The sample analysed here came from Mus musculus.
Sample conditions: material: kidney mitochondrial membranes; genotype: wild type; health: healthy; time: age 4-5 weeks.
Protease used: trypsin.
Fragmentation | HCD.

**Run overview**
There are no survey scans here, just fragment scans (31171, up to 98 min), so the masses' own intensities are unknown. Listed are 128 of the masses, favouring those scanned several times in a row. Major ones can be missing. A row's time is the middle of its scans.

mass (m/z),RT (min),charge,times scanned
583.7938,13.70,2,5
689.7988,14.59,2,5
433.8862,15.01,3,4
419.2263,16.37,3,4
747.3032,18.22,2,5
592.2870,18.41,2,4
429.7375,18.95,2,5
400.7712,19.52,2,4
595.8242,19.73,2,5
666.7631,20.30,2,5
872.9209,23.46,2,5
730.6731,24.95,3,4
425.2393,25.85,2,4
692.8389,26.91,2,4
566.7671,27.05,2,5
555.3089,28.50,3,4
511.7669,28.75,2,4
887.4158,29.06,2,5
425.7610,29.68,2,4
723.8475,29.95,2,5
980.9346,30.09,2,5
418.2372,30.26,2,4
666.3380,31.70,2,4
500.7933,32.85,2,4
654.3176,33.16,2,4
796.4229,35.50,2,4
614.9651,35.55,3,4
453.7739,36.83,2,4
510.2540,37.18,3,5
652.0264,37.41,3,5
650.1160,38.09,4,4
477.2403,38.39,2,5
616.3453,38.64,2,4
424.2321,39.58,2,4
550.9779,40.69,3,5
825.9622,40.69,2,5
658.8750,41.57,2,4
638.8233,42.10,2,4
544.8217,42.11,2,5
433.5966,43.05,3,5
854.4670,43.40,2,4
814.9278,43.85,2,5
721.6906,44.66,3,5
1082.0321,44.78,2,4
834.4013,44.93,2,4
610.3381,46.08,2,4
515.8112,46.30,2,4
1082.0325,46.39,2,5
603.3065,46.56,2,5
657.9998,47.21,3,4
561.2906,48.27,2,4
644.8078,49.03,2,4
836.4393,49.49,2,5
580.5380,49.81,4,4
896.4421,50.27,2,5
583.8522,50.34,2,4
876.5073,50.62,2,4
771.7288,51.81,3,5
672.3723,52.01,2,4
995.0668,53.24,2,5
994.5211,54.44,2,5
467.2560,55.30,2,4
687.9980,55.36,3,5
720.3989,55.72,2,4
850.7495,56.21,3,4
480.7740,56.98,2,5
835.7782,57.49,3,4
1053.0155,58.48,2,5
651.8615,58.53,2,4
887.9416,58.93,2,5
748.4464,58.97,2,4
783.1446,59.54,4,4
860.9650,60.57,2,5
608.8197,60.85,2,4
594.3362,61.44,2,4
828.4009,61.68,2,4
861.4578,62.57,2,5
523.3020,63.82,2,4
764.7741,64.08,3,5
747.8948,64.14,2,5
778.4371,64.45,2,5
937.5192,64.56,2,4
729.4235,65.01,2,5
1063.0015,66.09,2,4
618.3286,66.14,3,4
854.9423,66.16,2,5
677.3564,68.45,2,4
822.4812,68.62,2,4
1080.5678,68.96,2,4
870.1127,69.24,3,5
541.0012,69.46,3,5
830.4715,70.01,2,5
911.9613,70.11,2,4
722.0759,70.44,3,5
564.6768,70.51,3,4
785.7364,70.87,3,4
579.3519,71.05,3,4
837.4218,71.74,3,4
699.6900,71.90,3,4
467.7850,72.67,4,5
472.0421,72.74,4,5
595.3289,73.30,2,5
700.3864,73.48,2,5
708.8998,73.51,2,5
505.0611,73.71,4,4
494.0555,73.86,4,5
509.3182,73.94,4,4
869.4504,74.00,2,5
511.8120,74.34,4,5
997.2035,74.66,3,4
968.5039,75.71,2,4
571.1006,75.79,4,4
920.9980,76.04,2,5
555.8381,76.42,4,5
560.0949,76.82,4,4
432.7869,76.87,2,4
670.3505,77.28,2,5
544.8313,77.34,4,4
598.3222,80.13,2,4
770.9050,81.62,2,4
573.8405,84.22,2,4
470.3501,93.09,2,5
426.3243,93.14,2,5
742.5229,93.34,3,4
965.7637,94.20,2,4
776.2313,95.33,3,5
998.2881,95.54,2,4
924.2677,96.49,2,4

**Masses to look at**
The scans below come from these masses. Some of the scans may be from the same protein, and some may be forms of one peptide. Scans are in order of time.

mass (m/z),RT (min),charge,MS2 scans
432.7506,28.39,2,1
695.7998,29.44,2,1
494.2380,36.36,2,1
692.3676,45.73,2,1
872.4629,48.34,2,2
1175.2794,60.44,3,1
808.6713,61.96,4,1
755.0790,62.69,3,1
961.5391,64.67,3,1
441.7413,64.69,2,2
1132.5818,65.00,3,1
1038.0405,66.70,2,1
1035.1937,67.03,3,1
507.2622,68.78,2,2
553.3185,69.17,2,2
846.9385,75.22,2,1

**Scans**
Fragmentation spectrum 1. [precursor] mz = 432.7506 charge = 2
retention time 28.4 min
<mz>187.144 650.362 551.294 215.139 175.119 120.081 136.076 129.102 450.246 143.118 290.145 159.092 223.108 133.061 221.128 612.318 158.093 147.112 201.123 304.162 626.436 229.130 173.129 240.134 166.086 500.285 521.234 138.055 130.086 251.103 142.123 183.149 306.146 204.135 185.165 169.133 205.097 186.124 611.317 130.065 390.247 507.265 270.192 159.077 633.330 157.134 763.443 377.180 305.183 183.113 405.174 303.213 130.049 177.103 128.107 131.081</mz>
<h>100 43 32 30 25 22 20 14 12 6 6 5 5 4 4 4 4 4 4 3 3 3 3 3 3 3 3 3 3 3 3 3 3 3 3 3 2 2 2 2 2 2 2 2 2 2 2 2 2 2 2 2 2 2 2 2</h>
Candidates:
#1 TLVTGFAR [99%]
Source protein: Methylcrotonoyl-CoA carboxylase beta chain, mitochondrial (Mccc2, Q3ULD5)
Labelled peaks: 175.119 (y1) | 450.246 (y4) | 551.294 (y5) | 650.362 (y6) | 763.443 (y7) | 215.139 (b2) | 158.093 (y1-17) | 229.130 (y2-17) | 633.330 (y6-17) | 187.144 (a2) | 131.081 (internal TG-28) | 159.077 (internal TG) | 173.129 (internal VT-28) | 177.103 (internal GF-28) | 183.113 (internal VT-18) | 201.123 (internal VT) | 205.097 (internal GF) | 306.146 (internal TGF) | 377.180 (internal TGFA) | 120.081 (Imm-F)

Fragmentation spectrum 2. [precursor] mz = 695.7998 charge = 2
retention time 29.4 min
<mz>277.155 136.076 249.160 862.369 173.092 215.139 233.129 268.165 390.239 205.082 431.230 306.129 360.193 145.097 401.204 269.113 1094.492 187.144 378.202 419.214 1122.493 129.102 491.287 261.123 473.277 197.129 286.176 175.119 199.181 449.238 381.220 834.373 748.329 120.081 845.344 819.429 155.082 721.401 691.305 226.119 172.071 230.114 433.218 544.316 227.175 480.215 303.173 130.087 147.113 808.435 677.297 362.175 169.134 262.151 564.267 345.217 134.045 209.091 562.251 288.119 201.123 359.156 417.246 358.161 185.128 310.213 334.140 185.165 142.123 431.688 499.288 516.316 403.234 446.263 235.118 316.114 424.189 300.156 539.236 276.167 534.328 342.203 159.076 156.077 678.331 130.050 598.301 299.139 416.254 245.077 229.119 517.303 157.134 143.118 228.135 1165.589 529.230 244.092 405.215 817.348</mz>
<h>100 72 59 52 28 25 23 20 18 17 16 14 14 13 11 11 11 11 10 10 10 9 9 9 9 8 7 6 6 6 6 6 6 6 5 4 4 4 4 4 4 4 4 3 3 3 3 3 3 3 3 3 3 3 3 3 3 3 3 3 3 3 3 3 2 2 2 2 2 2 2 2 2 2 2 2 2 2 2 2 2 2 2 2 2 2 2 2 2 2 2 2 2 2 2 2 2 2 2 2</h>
Candidates:
#1 RFEEEGNPYYS [99%]
Source protein: Methylcrotonoyl-CoA carboxylase beta chain, mitochondrial (Mccc2, Q3ULD5)
Labelled peaks: 269.113 (y2) | 529.230 (y4) | 433.218 (b3) | 691.305 (b5) | 748.329 (b6) | 862.369 (b7) | 431.688 (b7^2) | 480.215 (b8^2) | 1122.493 (b9) | 845.344 (b7-17) | 834.373 (a7) | 1094.492 (a9) | 316.114 (internal EEG) | 424.189 (internal PYY) | 120.081 (Imm-F) | 136.076 (Imm-Y)

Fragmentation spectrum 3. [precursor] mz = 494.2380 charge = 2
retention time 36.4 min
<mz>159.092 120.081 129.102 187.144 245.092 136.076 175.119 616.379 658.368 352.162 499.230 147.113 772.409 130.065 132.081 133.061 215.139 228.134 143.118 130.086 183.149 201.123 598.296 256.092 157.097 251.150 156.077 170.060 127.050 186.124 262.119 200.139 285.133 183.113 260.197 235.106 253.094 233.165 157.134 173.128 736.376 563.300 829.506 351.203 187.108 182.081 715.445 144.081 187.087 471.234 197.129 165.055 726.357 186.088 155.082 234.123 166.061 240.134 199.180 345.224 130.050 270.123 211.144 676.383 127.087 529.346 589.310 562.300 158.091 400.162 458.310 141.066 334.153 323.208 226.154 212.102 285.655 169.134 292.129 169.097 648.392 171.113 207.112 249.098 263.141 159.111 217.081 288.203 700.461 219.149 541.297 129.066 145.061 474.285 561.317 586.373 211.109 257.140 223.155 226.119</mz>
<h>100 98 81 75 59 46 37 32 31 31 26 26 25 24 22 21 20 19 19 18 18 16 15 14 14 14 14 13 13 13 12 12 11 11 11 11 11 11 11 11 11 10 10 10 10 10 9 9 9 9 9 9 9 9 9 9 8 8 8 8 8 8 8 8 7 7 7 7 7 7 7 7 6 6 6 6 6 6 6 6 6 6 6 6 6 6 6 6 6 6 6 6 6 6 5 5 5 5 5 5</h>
Candidates:
#1 VDHFVQWG [25%]
#2 something else [75%]
Source protein: MICOS complex subunit Mic26 (Apoo, Q9DCZ4), if the peptide is right
Labelled peaks: 262.119 (y2) | 352.162 (b3) | 499.230 (b4) | 598.296 (b5) | 726.357 (b6) | 471.234 (y4-18) | 334.153 (b3-18) | 187.108 (a2) | 400.162 (internal DHF) | 120.081 (Imm-F) | 159.092 (Imm-W)

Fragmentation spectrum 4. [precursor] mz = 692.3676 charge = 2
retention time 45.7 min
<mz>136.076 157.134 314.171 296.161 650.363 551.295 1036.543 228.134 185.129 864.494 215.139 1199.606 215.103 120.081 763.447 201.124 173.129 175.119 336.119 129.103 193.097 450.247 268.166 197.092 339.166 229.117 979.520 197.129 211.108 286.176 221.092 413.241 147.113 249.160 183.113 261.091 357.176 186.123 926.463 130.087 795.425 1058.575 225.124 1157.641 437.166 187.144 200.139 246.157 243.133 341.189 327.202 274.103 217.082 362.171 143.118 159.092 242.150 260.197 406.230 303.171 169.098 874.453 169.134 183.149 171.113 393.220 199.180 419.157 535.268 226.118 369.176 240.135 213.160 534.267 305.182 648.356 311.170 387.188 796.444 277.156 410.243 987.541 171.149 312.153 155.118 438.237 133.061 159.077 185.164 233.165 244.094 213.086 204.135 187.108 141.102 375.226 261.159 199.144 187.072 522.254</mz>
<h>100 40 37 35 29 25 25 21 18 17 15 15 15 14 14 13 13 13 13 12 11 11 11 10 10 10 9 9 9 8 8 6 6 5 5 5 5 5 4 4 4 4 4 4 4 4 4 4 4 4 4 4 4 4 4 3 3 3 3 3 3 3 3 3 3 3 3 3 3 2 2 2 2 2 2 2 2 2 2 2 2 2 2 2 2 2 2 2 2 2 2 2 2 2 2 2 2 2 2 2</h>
Compared with scan 1, this peptide measures about 519.23 Da heavier. Recurring here: scan 1's y1, y4, y5, y6 and y7.
Candidates:
#1 ALYGDTLVTGFAR [99%]
Source protein: Methylcrotonoyl-CoA carboxylase beta chain, mitochondrial (Mccc2, Q3ULD5)
Labelled peaks: 175.119 (y1) | 246.157 (y2) | 393.220 (y3) | 450.247 (y4) | 551.295 (y5) | 650.363 (y6) | 763.447 (y7) | 864.494 (y8) | 979.520 (y9) | 1036.543 (y10) | 1199.606 (y11) | 185.129 (b2) | 534.267 (y5-17) | 157.134 (a2) | 159.077 (internal TG) | 173.129 (internal VT-28) | 183.113 (internal VT-18) | 185.164 (internal LV-28) | 187.144 (internal TL-28) | 193.097 (internal YG-28) | 197.129 (internal TL-18) | 201.124 (internal VT) | 213.160 (internal LV) | 215.139 (internal TL) | 217.082 (internal DT) | 221.092 (internal YG) | 249.160 (internal LY-28) | 274.103 (internal GDT) | 277.156 (internal LY) | 336.119 (internal YGD) | 387.188 (internal GDTL) | 437.166 (internal YGDT) | 120.081 (Imm-F) | 136.076 (Imm-Y)

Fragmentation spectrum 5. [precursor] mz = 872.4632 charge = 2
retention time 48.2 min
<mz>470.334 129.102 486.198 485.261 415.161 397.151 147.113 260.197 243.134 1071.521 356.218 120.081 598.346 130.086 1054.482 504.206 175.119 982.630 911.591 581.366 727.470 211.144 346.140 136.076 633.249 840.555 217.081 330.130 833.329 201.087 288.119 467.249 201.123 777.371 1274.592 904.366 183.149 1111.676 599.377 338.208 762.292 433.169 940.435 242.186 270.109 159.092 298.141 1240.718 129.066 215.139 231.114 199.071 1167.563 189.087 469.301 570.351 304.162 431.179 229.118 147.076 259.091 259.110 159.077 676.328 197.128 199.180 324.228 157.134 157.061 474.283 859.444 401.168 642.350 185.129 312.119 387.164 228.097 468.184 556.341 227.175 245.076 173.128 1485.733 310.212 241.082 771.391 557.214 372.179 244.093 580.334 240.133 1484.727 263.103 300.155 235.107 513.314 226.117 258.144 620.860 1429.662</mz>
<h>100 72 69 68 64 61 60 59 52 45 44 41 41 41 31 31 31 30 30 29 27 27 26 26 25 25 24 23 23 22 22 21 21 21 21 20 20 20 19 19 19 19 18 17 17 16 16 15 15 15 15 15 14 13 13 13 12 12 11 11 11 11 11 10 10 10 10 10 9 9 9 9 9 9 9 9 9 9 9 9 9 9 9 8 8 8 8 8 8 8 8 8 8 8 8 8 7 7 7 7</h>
Candidates:
#1 (pyro)-QFSSAEEAALKEPIIK [99%]
Source protein: Methylcrotonoyl-CoA carboxylase beta chain, mitochondrial (Mccc2, Q3ULD5)
Labelled peaks: 147.113 (y1) | 260.197 (y2) | 470.334 (y4) | 599.377 (y5) | 727.470 (y6) | 840.555 (y7) | 911.591 (y8) | 982.630 (y9) | 1111.676 (y10) | 556.341 (y10^2) | 1240.718 (y11) | 620.860 (y11^2) | 259.110 (b2) | 346.140 (b3) | 433.169 (b4) | 504.206 (b5) | 633.249 (b6) | 762.292 (b7) | 833.329 (b8) | 904.366 (b9) | 1274.592 (b12) | 1484.727 (b14) | 129.102 (y1-18) | 130.086 (y1-17) | 242.186 (y2-18) | 581.366 (y5-18) | 415.161 (b4-18) | 486.198 (b5-18) | 231.114 (a2) | 157.134 (internal AL-28) | 159.077 (internal SA) | 183.149 (internal PI-28) | 185.129 (internal AL) | 199.180 (internal II-28) | 201.087 (internal AE) | 211.144 (internal PI) | 227.175 (internal II) | 235.107 (internal FS) | 240.133 (internal KE-18) | 241.082 (internal EE-18) | 258.144 (internal KE) | 259.091 (internal EE) | 270.109 (internal SAE-18) | 288.119 (internal SAE) | 312.119 (internal AEE-18) | 324.228 (internal PII) | 330.130 (internal AEE) | 401.168 (internal AEEA) | 120.081 (Imm-F) | 1485.733 (b14 iso1)

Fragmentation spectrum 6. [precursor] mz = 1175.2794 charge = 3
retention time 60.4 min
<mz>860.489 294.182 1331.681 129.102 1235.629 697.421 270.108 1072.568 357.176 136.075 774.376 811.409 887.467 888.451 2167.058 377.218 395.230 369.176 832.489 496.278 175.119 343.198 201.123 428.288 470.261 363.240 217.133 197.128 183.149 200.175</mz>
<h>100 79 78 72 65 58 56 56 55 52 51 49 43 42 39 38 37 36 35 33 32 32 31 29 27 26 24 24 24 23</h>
Candidates:
#1 KVDIAGIYPPVTTPFTATAEVDYGKLEENLNR selected as M+2 [90%]
Source protein: 4-hydroxy-2-oxoglutarate aldolase, mitochondrial (Hoga1, Q9DCU9)
Labelled peaks: 175.119 (y1) | 774.376 (y6) | 887.467 (y7) | 1072.568 (y9) | 1235.629 (y10) | 2167.058 (y19) | 1331.681 (y24^2) | 343.198 (b3) | 697.421 (b7) | 860.489 (b8) | 470.261 (b9-18^2) | 200.175 (a2) | 832.489 (a8) | 197.128 (internal PV) | 201.123 (internal VT) | 294.182 (internal PPV) | 357.176 (internal ENL) | 395.230 (internal PPVT) | 496.278 (internal PPVTT) | 136.075 (Imm-Y)

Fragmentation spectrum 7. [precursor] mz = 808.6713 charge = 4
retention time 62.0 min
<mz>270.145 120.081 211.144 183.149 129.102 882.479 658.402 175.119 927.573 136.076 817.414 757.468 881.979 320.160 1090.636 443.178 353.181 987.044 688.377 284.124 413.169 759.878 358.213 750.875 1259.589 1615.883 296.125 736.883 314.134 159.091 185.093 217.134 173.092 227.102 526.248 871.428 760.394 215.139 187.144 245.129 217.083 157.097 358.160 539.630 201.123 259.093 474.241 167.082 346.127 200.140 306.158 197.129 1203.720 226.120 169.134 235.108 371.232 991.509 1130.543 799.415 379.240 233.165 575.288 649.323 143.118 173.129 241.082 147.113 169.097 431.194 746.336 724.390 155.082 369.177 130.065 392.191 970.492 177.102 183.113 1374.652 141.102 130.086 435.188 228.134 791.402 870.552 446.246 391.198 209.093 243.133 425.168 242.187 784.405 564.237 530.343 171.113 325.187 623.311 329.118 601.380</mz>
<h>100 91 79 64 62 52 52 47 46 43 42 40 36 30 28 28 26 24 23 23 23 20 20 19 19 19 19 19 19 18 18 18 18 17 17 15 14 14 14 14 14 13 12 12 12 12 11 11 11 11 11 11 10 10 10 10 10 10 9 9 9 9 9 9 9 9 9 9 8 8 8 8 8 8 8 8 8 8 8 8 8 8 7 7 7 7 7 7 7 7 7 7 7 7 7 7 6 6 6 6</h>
Candidates:
#1 KMDVTIEPSEEPLFPADELYGIVGANLKR [99%]
Source protein: Methylcrotonoyl-CoA carboxylase beta chain, mitochondrial (Mccc2, Q3ULD5)
Labelled peaks: 175.119 (y1) | 530.343 (y4) | 601.380 (y5) | 658.402 (y6) | 757.468 (y7) | 379.240 (y7^2) | 870.552 (y8) | 927.573 (y9) | 1090.636 (y10) | 1203.720 (y11) | 724.390 (y13^2) | 1615.883 (y15) | 881.979 (y16^2) | 987.044 (y18^2) | 991.509 (y27^3) | 474.241 (b4) | 575.288 (b5) | 688.377 (b6) | 817.414 (b7) | 1130.543 (b10) | 1259.589 (b11) | 200.140 (y3-17^2) | 799.415 (b7-18) | 446.246 (a4) | 228.134 (internal VGA) | 284.124 (internal PAD) | 296.125 (internal EPS-18) | 314.134 (internal EPS) | 346.127 (internal SEE) | 358.160 (internal DEL) | 358.213 (internal PLF) | 413.169 (internal PADE) | 431.194 (internal FPAD) | 443.178 (internal EPSE) | 526.248 (internal PADEL) | 120.081 (Imm-F) | 136.076 (Imm-Y) | 882.479 (y16^2 iso1)

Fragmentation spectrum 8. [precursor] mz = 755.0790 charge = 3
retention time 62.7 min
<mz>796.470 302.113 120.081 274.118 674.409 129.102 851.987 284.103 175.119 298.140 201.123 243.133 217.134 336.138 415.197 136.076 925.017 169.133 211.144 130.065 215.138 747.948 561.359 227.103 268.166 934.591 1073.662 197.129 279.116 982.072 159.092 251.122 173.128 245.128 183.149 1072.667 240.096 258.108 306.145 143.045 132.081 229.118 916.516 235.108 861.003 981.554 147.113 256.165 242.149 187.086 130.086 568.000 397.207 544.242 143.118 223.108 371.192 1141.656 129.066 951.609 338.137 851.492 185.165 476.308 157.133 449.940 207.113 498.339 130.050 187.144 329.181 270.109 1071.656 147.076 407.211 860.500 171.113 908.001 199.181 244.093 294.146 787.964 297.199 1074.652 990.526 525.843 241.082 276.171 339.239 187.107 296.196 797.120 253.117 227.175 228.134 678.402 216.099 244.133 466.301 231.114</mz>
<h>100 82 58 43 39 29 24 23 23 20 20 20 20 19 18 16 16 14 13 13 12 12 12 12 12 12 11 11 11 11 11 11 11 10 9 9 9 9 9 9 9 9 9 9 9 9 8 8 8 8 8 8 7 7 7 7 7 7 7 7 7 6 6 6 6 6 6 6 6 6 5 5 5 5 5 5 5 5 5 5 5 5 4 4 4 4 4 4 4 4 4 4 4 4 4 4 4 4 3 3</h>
Candidates:
#1 DWLEQPFPEAVPSLRPLLR [99%]
Source protein: Membrane-bound acylglycerophosphatidylinositol O-acyltransferase MBOAT7 (Mboat7, Q8CHK3)
Labelled peaks: 175.119 (y1) | 498.339 (y4) | 951.609 (y8) | 476.308 (y8^2) | 525.843 (y9^2) | 561.359 (y10^2) | 674.409 (y12^2) | 747.948 (y13^2) | 796.470 (y14^2) | 860.500 (y15^2) | 925.017 (y16^2) | 981.554 (y17^2) | 302.113 (b2) | 415.197 (b3) | 544.242 (b4) | 934.591 (y8-17) | 787.964 (y14-17^2) | 851.492 (y15-18^2) | 851.987 (y15-17^2) | 916.516 (y16-17^2) | 284.103 (b2-18) | 274.118 (a2) | 143.118 (internal AV-28) | 169.133 (internal VP-28) | 171.113 (internal AV) | 173.128 (internal SL-28) | 183.149 (internal PL-28) | 197.129 (internal VP) | 199.181 (internal LL-28) | 201.123 (internal SL) | 211.144 (internal PL) | 215.138 (internal LE-28) | 217.134 (internal PF-28) | 227.103 (internal PE) | 227.175 (internal LL) | 240.096 (internal EQ-18) | 243.133 (internal LE) | 245.128 (internal PF) | 258.108 (internal EQ) | 268.166 (internal AVP) | 298.140 (internal PEA) | 371.192 (internal LEQ) | 397.207 (internal PEAV) | 120.081 (Imm-F) | 159.092 (Imm-W) | 861.003 (y15^2 iso1)

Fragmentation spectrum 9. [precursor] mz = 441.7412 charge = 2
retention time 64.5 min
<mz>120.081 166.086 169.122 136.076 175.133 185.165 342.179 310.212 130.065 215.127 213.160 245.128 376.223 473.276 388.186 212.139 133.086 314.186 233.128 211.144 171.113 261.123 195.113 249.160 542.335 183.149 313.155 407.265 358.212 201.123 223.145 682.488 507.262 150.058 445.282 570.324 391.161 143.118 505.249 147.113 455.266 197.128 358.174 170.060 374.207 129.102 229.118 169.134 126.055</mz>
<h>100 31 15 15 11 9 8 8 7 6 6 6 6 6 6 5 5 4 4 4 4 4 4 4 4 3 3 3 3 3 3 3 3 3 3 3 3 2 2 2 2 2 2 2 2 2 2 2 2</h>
Candidates:
#1 LVYPPFF [95%]
Source protein: MICOS complex subunit Mic26 (Apoo, Q9DCZ4)
Labelled peaks: 166.086 (y1) | 313.155 (y2) | 507.262 (y4) | 213.160 (b2) | 376.223 (b3) | 473.276 (b4) | 570.324 (b5) | 358.212 (b3-18) | 455.266 (b4-18) | 185.165 (a2) | 445.282 (a4) | 542.335 (a5) | 195.113 (internal PP) | 233.128 (internal YP-28) | 245.128 (internal PF) | 261.123 (internal YP) | 342.179 (internal PPF) | 358.174 (internal YPP) | 120.081 (Imm-F) | 136.076 (Imm-Y)

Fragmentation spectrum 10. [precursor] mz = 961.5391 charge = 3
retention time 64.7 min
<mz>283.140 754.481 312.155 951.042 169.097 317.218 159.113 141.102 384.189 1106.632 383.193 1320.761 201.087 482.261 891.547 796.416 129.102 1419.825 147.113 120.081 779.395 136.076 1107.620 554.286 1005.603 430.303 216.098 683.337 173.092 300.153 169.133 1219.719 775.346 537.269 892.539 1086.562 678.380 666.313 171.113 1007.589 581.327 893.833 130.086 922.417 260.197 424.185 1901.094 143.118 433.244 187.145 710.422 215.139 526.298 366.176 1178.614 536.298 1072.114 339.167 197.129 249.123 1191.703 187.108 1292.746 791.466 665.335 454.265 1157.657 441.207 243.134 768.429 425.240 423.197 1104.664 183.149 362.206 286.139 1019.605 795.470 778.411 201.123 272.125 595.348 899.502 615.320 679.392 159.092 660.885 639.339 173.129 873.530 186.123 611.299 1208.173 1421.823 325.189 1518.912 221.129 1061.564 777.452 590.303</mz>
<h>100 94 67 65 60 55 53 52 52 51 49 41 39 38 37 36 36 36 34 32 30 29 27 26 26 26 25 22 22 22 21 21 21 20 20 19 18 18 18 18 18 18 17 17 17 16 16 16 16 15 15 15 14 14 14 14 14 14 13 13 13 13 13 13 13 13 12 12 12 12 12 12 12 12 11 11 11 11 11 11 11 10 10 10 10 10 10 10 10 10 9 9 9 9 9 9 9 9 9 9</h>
Candidates:
#1 SVPANTGLELPVDAVVTLSQHPNIIGLK [99%]
Source protein: 4-hydroxy-2-oxoglutarate aldolase, mitochondrial (Hoga1, Q9DCU9)
Labelled peaks: 147.113 (y1) | 260.197 (y2) | 317.218 (y3) | 159.113 (y3^2) | 430.303 (y4) | 754.481 (y7) | 891.547 (y8) | 1019.605 (y9) | 1106.632 (y10) | 1219.719 (y11) | 1320.761 (y12) | 660.885 (y12^2) | 1419.825 (y13) | 710.422 (y13^2) | 1518.912 (y14) | 795.470 (y15^2) | 1901.094 (y18) | 951.042 (y18^2) | 1007.589 (y19^2) | 1072.114 (y20^2) | 899.502 (y26^3) | 187.108 (b2) | 129.102 (y1-18) | 130.086 (y1-17) | 169.097 (b2-18) | 1061.564 (b11-18) | 283.140 (internal PAN) | 286.139 (internal VDA) | 300.153 (internal GLE) | 312.155 (internal PVD) | 325.189 (internal PNI) | 383.193 (internal PVDA) | 384.189 (internal PANT) | 425.240 (internal LPVD) | 441.207 (internal PANTG) | 482.261 (internal PVDAV) | 581.327 (internal PVDAVV)

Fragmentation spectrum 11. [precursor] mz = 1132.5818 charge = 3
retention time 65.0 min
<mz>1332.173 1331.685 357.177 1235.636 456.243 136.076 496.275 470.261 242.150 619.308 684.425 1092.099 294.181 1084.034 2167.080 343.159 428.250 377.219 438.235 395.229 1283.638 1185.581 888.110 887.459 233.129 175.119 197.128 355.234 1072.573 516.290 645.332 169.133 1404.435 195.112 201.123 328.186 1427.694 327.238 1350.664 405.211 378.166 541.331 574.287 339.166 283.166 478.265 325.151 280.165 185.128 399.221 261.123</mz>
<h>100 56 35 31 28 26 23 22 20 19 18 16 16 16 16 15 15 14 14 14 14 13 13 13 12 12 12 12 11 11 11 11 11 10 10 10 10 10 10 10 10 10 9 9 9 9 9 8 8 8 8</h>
Candidates:
#1 VDIAGIYPPVTTPFTATAEVDYGKLEENLNR selected as M+2 [90%]
Source protein: 4-hydroxy-2-oxoglutarate aldolase, mitochondrial (Hoga1, Q9DCU9)
Labelled peaks: 175.119 (y1) | 516.290 (y4) | 645.332 (y5) | 887.459 (y7) | 1072.573 (y9) | 1235.636 (y10) | 1350.664 (y11) | 2167.080 (y19) | 1084.034 (y19^2) | 328.186 (b3) | 399.221 (b4) | 456.243 (b5) | 438.235 (b5-18) | 428.250 (a5) | 242.150 (internal IAG) | 294.181 (internal PPV) | 339.166 (internal ENL-18) | 355.234 (internal IAGI) | 357.177 (internal ENL) | 378.166 (internal VDY) | 395.229 (internal PPVT) | 405.211 (internal AGIY) | 496.275 (internal PPVTT) | 136.076 (Imm-Y)

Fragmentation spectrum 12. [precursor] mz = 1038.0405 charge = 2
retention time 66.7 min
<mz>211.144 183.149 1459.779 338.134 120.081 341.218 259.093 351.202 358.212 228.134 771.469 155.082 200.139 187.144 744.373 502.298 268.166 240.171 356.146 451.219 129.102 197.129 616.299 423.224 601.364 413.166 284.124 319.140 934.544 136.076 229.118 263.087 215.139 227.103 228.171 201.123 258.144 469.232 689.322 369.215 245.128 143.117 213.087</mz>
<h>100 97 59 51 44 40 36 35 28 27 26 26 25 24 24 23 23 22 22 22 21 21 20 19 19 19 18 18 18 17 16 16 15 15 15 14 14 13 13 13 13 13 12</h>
Candidates:
#1 EEPLFPADELYGIVGANLK [90%]
Source protein: Methylcrotonoyl-CoA carboxylase beta chain, mitochondrial (Mccc2, Q3ULD5)
Labelled peaks: 502.298 (y5) | 601.364 (y6) | 771.469 (y8) | 934.544 (y9) | 1459.779 (y14) | 259.093 (b2) | 356.146 (b3) | 469.232 (b4) | 616.299 (b5) | 129.102 (y1-18) | 338.134 (b3-18) | 451.219 (b4-18) | 228.134 (internal VGA) | 284.124 (internal PAD) | 341.218 (internal IVGA) | 358.212 (internal PLF) | 413.166 (internal PADE) | 120.081 (Imm-F) | 136.076 (Imm-Y)

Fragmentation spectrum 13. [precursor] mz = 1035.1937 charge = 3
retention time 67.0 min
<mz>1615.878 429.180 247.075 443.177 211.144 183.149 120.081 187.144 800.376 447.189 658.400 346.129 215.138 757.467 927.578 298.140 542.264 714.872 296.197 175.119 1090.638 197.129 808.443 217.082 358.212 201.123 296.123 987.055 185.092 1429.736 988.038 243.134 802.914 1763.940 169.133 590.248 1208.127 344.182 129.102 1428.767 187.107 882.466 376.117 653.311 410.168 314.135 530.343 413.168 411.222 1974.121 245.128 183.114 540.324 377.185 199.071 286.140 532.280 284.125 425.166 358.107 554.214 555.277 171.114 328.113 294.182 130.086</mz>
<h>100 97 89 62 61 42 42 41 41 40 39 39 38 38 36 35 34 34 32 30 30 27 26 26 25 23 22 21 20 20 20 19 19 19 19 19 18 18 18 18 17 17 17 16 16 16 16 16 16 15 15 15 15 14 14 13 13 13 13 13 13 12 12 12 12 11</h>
Against scan 7, the neutral mass is about 128.10 Da lighter. The peaks in common include scan 7's y1, y4, y6, y7, y9, y10, y15 and y18^2. Moved by the same mass: that scan's b5 to 447.189 (b4 here).
Candidates:
#1 MDVTIEPSEEPLFPADELYGIVGANLKR [90%]
Source protein: Methylcrotonoyl-CoA carboxylase beta chain, mitochondrial (Mccc2, Q3ULD5)
Labelled peaks: 175.119 (y1) | 530.343 (y4) | 658.400 (y6) | 757.467 (y7) | 927.578 (y9) | 1090.638 (y10) | 1615.878 (y15) | 808.443 (y15^2) | 987.055 (y18^2) | 1208.127 (y22^2) | 247.075 (b2) | 447.189 (b4) | 429.180 (b4-18) | 542.264 (b5-18) | 284.125 (internal PAD) | 296.123 (internal EPS-18) | 314.135 (internal EPS) | 344.182 (internal TIE) | 358.212 (internal PLF) | 413.168 (internal PADE) | 443.177 (internal EPSE) | 653.311 (internal PSEEPL) | 120.081 (Imm-F)

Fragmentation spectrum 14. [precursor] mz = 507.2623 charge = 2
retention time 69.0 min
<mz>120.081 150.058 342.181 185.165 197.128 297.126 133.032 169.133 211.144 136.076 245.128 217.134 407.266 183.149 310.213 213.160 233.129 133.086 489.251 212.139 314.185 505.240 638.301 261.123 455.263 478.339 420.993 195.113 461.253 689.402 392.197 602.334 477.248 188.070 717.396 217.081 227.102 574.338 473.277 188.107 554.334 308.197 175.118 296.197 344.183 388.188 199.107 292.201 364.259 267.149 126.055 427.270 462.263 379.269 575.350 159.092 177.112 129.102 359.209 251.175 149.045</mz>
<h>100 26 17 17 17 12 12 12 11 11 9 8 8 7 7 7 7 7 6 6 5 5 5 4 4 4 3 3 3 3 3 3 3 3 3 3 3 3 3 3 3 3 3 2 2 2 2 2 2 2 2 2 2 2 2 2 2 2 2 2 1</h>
Compared with scan 9, this peptide measures about 131.04 Da heavier. Shared peaks include that scan's b2 and b4. Shifted by that mass: scan 9's y1 to 297.126 (y2 here), y4 to 638.301 (y5 here).
Candidates:
#1 LVYPPFFM [95%]
Source protein: MICOS complex subunit Mic26 (Apoo, Q9DCZ4)
Labelled peaks: 150.058 (y1) | 297.126 (y2) | 638.301 (y5) | 213.160 (b2) | 473.277 (b4) | 717.396 (b6) | 455.263 (b4-18) | 185.165 (a2) | 689.402 (a6) | 195.113 (internal PP) | 217.134 (internal PF-28) | 233.129 (internal YP-28) | 245.128 (internal PF) | 261.123 (internal YP) | 342.181 (internal PPF) | 392.197 (internal PFF) | 489.251 (internal PPFF) | 120.081 (Imm-F) | 136.076 (Imm-Y)

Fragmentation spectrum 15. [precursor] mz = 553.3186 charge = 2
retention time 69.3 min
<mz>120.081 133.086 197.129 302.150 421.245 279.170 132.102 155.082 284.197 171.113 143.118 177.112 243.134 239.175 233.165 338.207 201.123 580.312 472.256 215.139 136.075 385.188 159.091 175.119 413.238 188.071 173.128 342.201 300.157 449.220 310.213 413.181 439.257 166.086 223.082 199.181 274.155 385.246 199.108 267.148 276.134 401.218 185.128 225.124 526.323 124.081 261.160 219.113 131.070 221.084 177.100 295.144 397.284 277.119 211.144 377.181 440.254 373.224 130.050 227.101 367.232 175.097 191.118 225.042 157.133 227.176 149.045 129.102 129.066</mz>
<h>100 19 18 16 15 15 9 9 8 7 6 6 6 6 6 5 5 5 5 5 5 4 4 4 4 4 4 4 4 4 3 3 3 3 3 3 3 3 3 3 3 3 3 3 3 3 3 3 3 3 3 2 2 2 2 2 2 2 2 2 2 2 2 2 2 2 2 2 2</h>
Candidates:
#1 VAIIEPGFFL [99%]
Source protein: Retinol dehydrogenase 16 (Rdh16, O54909)
Labelled peaks: 132.102 (y1) | 279.170 (y2) | 580.312 (y5) | 171.113 (b2) | 284.197 (b3) | 397.284 (b4) | 526.323 (b5) | 261.160 (y2-18) | 143.118 (a2) | 302.150 (internal PGF) | 449.220 (internal PGFF) | 120.081 (Imm-F)

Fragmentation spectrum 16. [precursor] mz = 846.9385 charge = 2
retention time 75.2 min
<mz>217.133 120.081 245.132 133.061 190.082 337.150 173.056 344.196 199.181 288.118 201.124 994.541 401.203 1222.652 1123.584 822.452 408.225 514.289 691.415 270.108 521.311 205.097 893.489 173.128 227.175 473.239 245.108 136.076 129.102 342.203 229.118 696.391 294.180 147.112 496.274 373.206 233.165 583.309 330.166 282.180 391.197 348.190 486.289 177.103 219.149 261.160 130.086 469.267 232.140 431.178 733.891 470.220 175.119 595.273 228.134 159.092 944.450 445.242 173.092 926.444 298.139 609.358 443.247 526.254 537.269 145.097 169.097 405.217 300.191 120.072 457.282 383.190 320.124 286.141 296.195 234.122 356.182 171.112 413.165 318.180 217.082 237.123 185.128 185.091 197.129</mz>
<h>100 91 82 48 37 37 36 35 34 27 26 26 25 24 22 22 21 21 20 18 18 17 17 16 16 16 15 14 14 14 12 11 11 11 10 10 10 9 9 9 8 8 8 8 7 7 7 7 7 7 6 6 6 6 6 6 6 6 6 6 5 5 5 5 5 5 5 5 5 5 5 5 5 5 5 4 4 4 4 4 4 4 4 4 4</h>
Candidates:
#1 ATDLLLDDSLVSLFGN [99%]
Source protein: Peroxiredoxin-5, mitochondrial (Prdx5, P99029)
Labelled peaks: 133.061 (y1) | 190.082 (y2) | 337.150 (y3) | 537.269 (y5) | 173.092 (b2) | 288.118 (b3) | 401.203 (b4) | 514.289 (b5) | 944.450 (b9) | 173.056 (y2-17) | 320.124 (y3-17) | 270.108 (b3-18) | 383.190 (b4-18) | 496.274 (b5-18) | 609.358 (b6-18) | 926.444 (b9-18) | 145.097 (a2) | 373.206 (a4) | 486.289 (a5) | 282.180 (internal SLV-18) | 300.191 (internal SLV) | 318.180 (internal LFG) | 330.166 (internal TDL) | 342.203 (internal DLL) | 348.190 (internal SLF) | 431.178 (internal LDDS) | 443.247 (internal TDLL) | 120.081 (Imm-F)

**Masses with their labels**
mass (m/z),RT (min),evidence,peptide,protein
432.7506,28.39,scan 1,TLVTGFAR,Mccc2
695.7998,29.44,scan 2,RFEEEGNPYYS,Mccc2
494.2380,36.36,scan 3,VDHFVQWG (only a guess),"Apoo, if the peptide is right"
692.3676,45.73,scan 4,ALYGDTLVTGFAR,Mccc2
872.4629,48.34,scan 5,(pyro)-QFSSAEEAALKEPIIK,Mccc2
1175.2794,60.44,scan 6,KVDIAGIYPPVTTPFTATAEVDYGKLEENLNR selected as M+2,Hoga1
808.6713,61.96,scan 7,KMDVTIEPSEEPLFPADELYGIVGANLKR,Mccc2
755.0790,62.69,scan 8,DWLEQPFPEAVPSLRPLLR,Mboat7
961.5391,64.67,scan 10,SVPANTGLELPVDAVVTLSQHPNIIGLK,Hoga1
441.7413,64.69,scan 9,LVYPPFF,Apoo
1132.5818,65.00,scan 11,VDIAGIYPPVTTPFTATAEVDYGKLEENLNR selected as M+2,Hoga1
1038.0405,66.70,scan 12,EEPLFPADELYGIVGANLK,Mccc2
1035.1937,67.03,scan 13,MDVTIEPSEEPLFPADELYGIVGANLKR,Mccc2
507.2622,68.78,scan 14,LVYPPFFM,Apoo
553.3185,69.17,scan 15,VAIIEPGFFL,Rdh16
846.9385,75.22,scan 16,ATDLLLDDSLVSLFGN,Prdx5

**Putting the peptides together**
- Scans 1, 2, 4, 5, 7, 12 and 13: 7 peptides of Methylcrotonoyl-CoA carboxylase beta chain, mitochondrial (Mccc2, Q3ULD5). These scans cover residues 299-327, 349-361 and 496-522 of its 563 residues.
- Scans 6, 10 and 11: 3 peptides of 4-hydroxy-2-oxoglutarate aldolase, mitochondrial (Hoga1, Q9DCU9). These scans cover residues 26-57 and 163-190 of its 321 residues.
- Scans 9 and 14: 2 peptides of MICOS complex subunit Mic26 (Apoo, Q9DCZ4). These scans cover residues 136-143 of its 198 residues. Scan 3 may belong here too.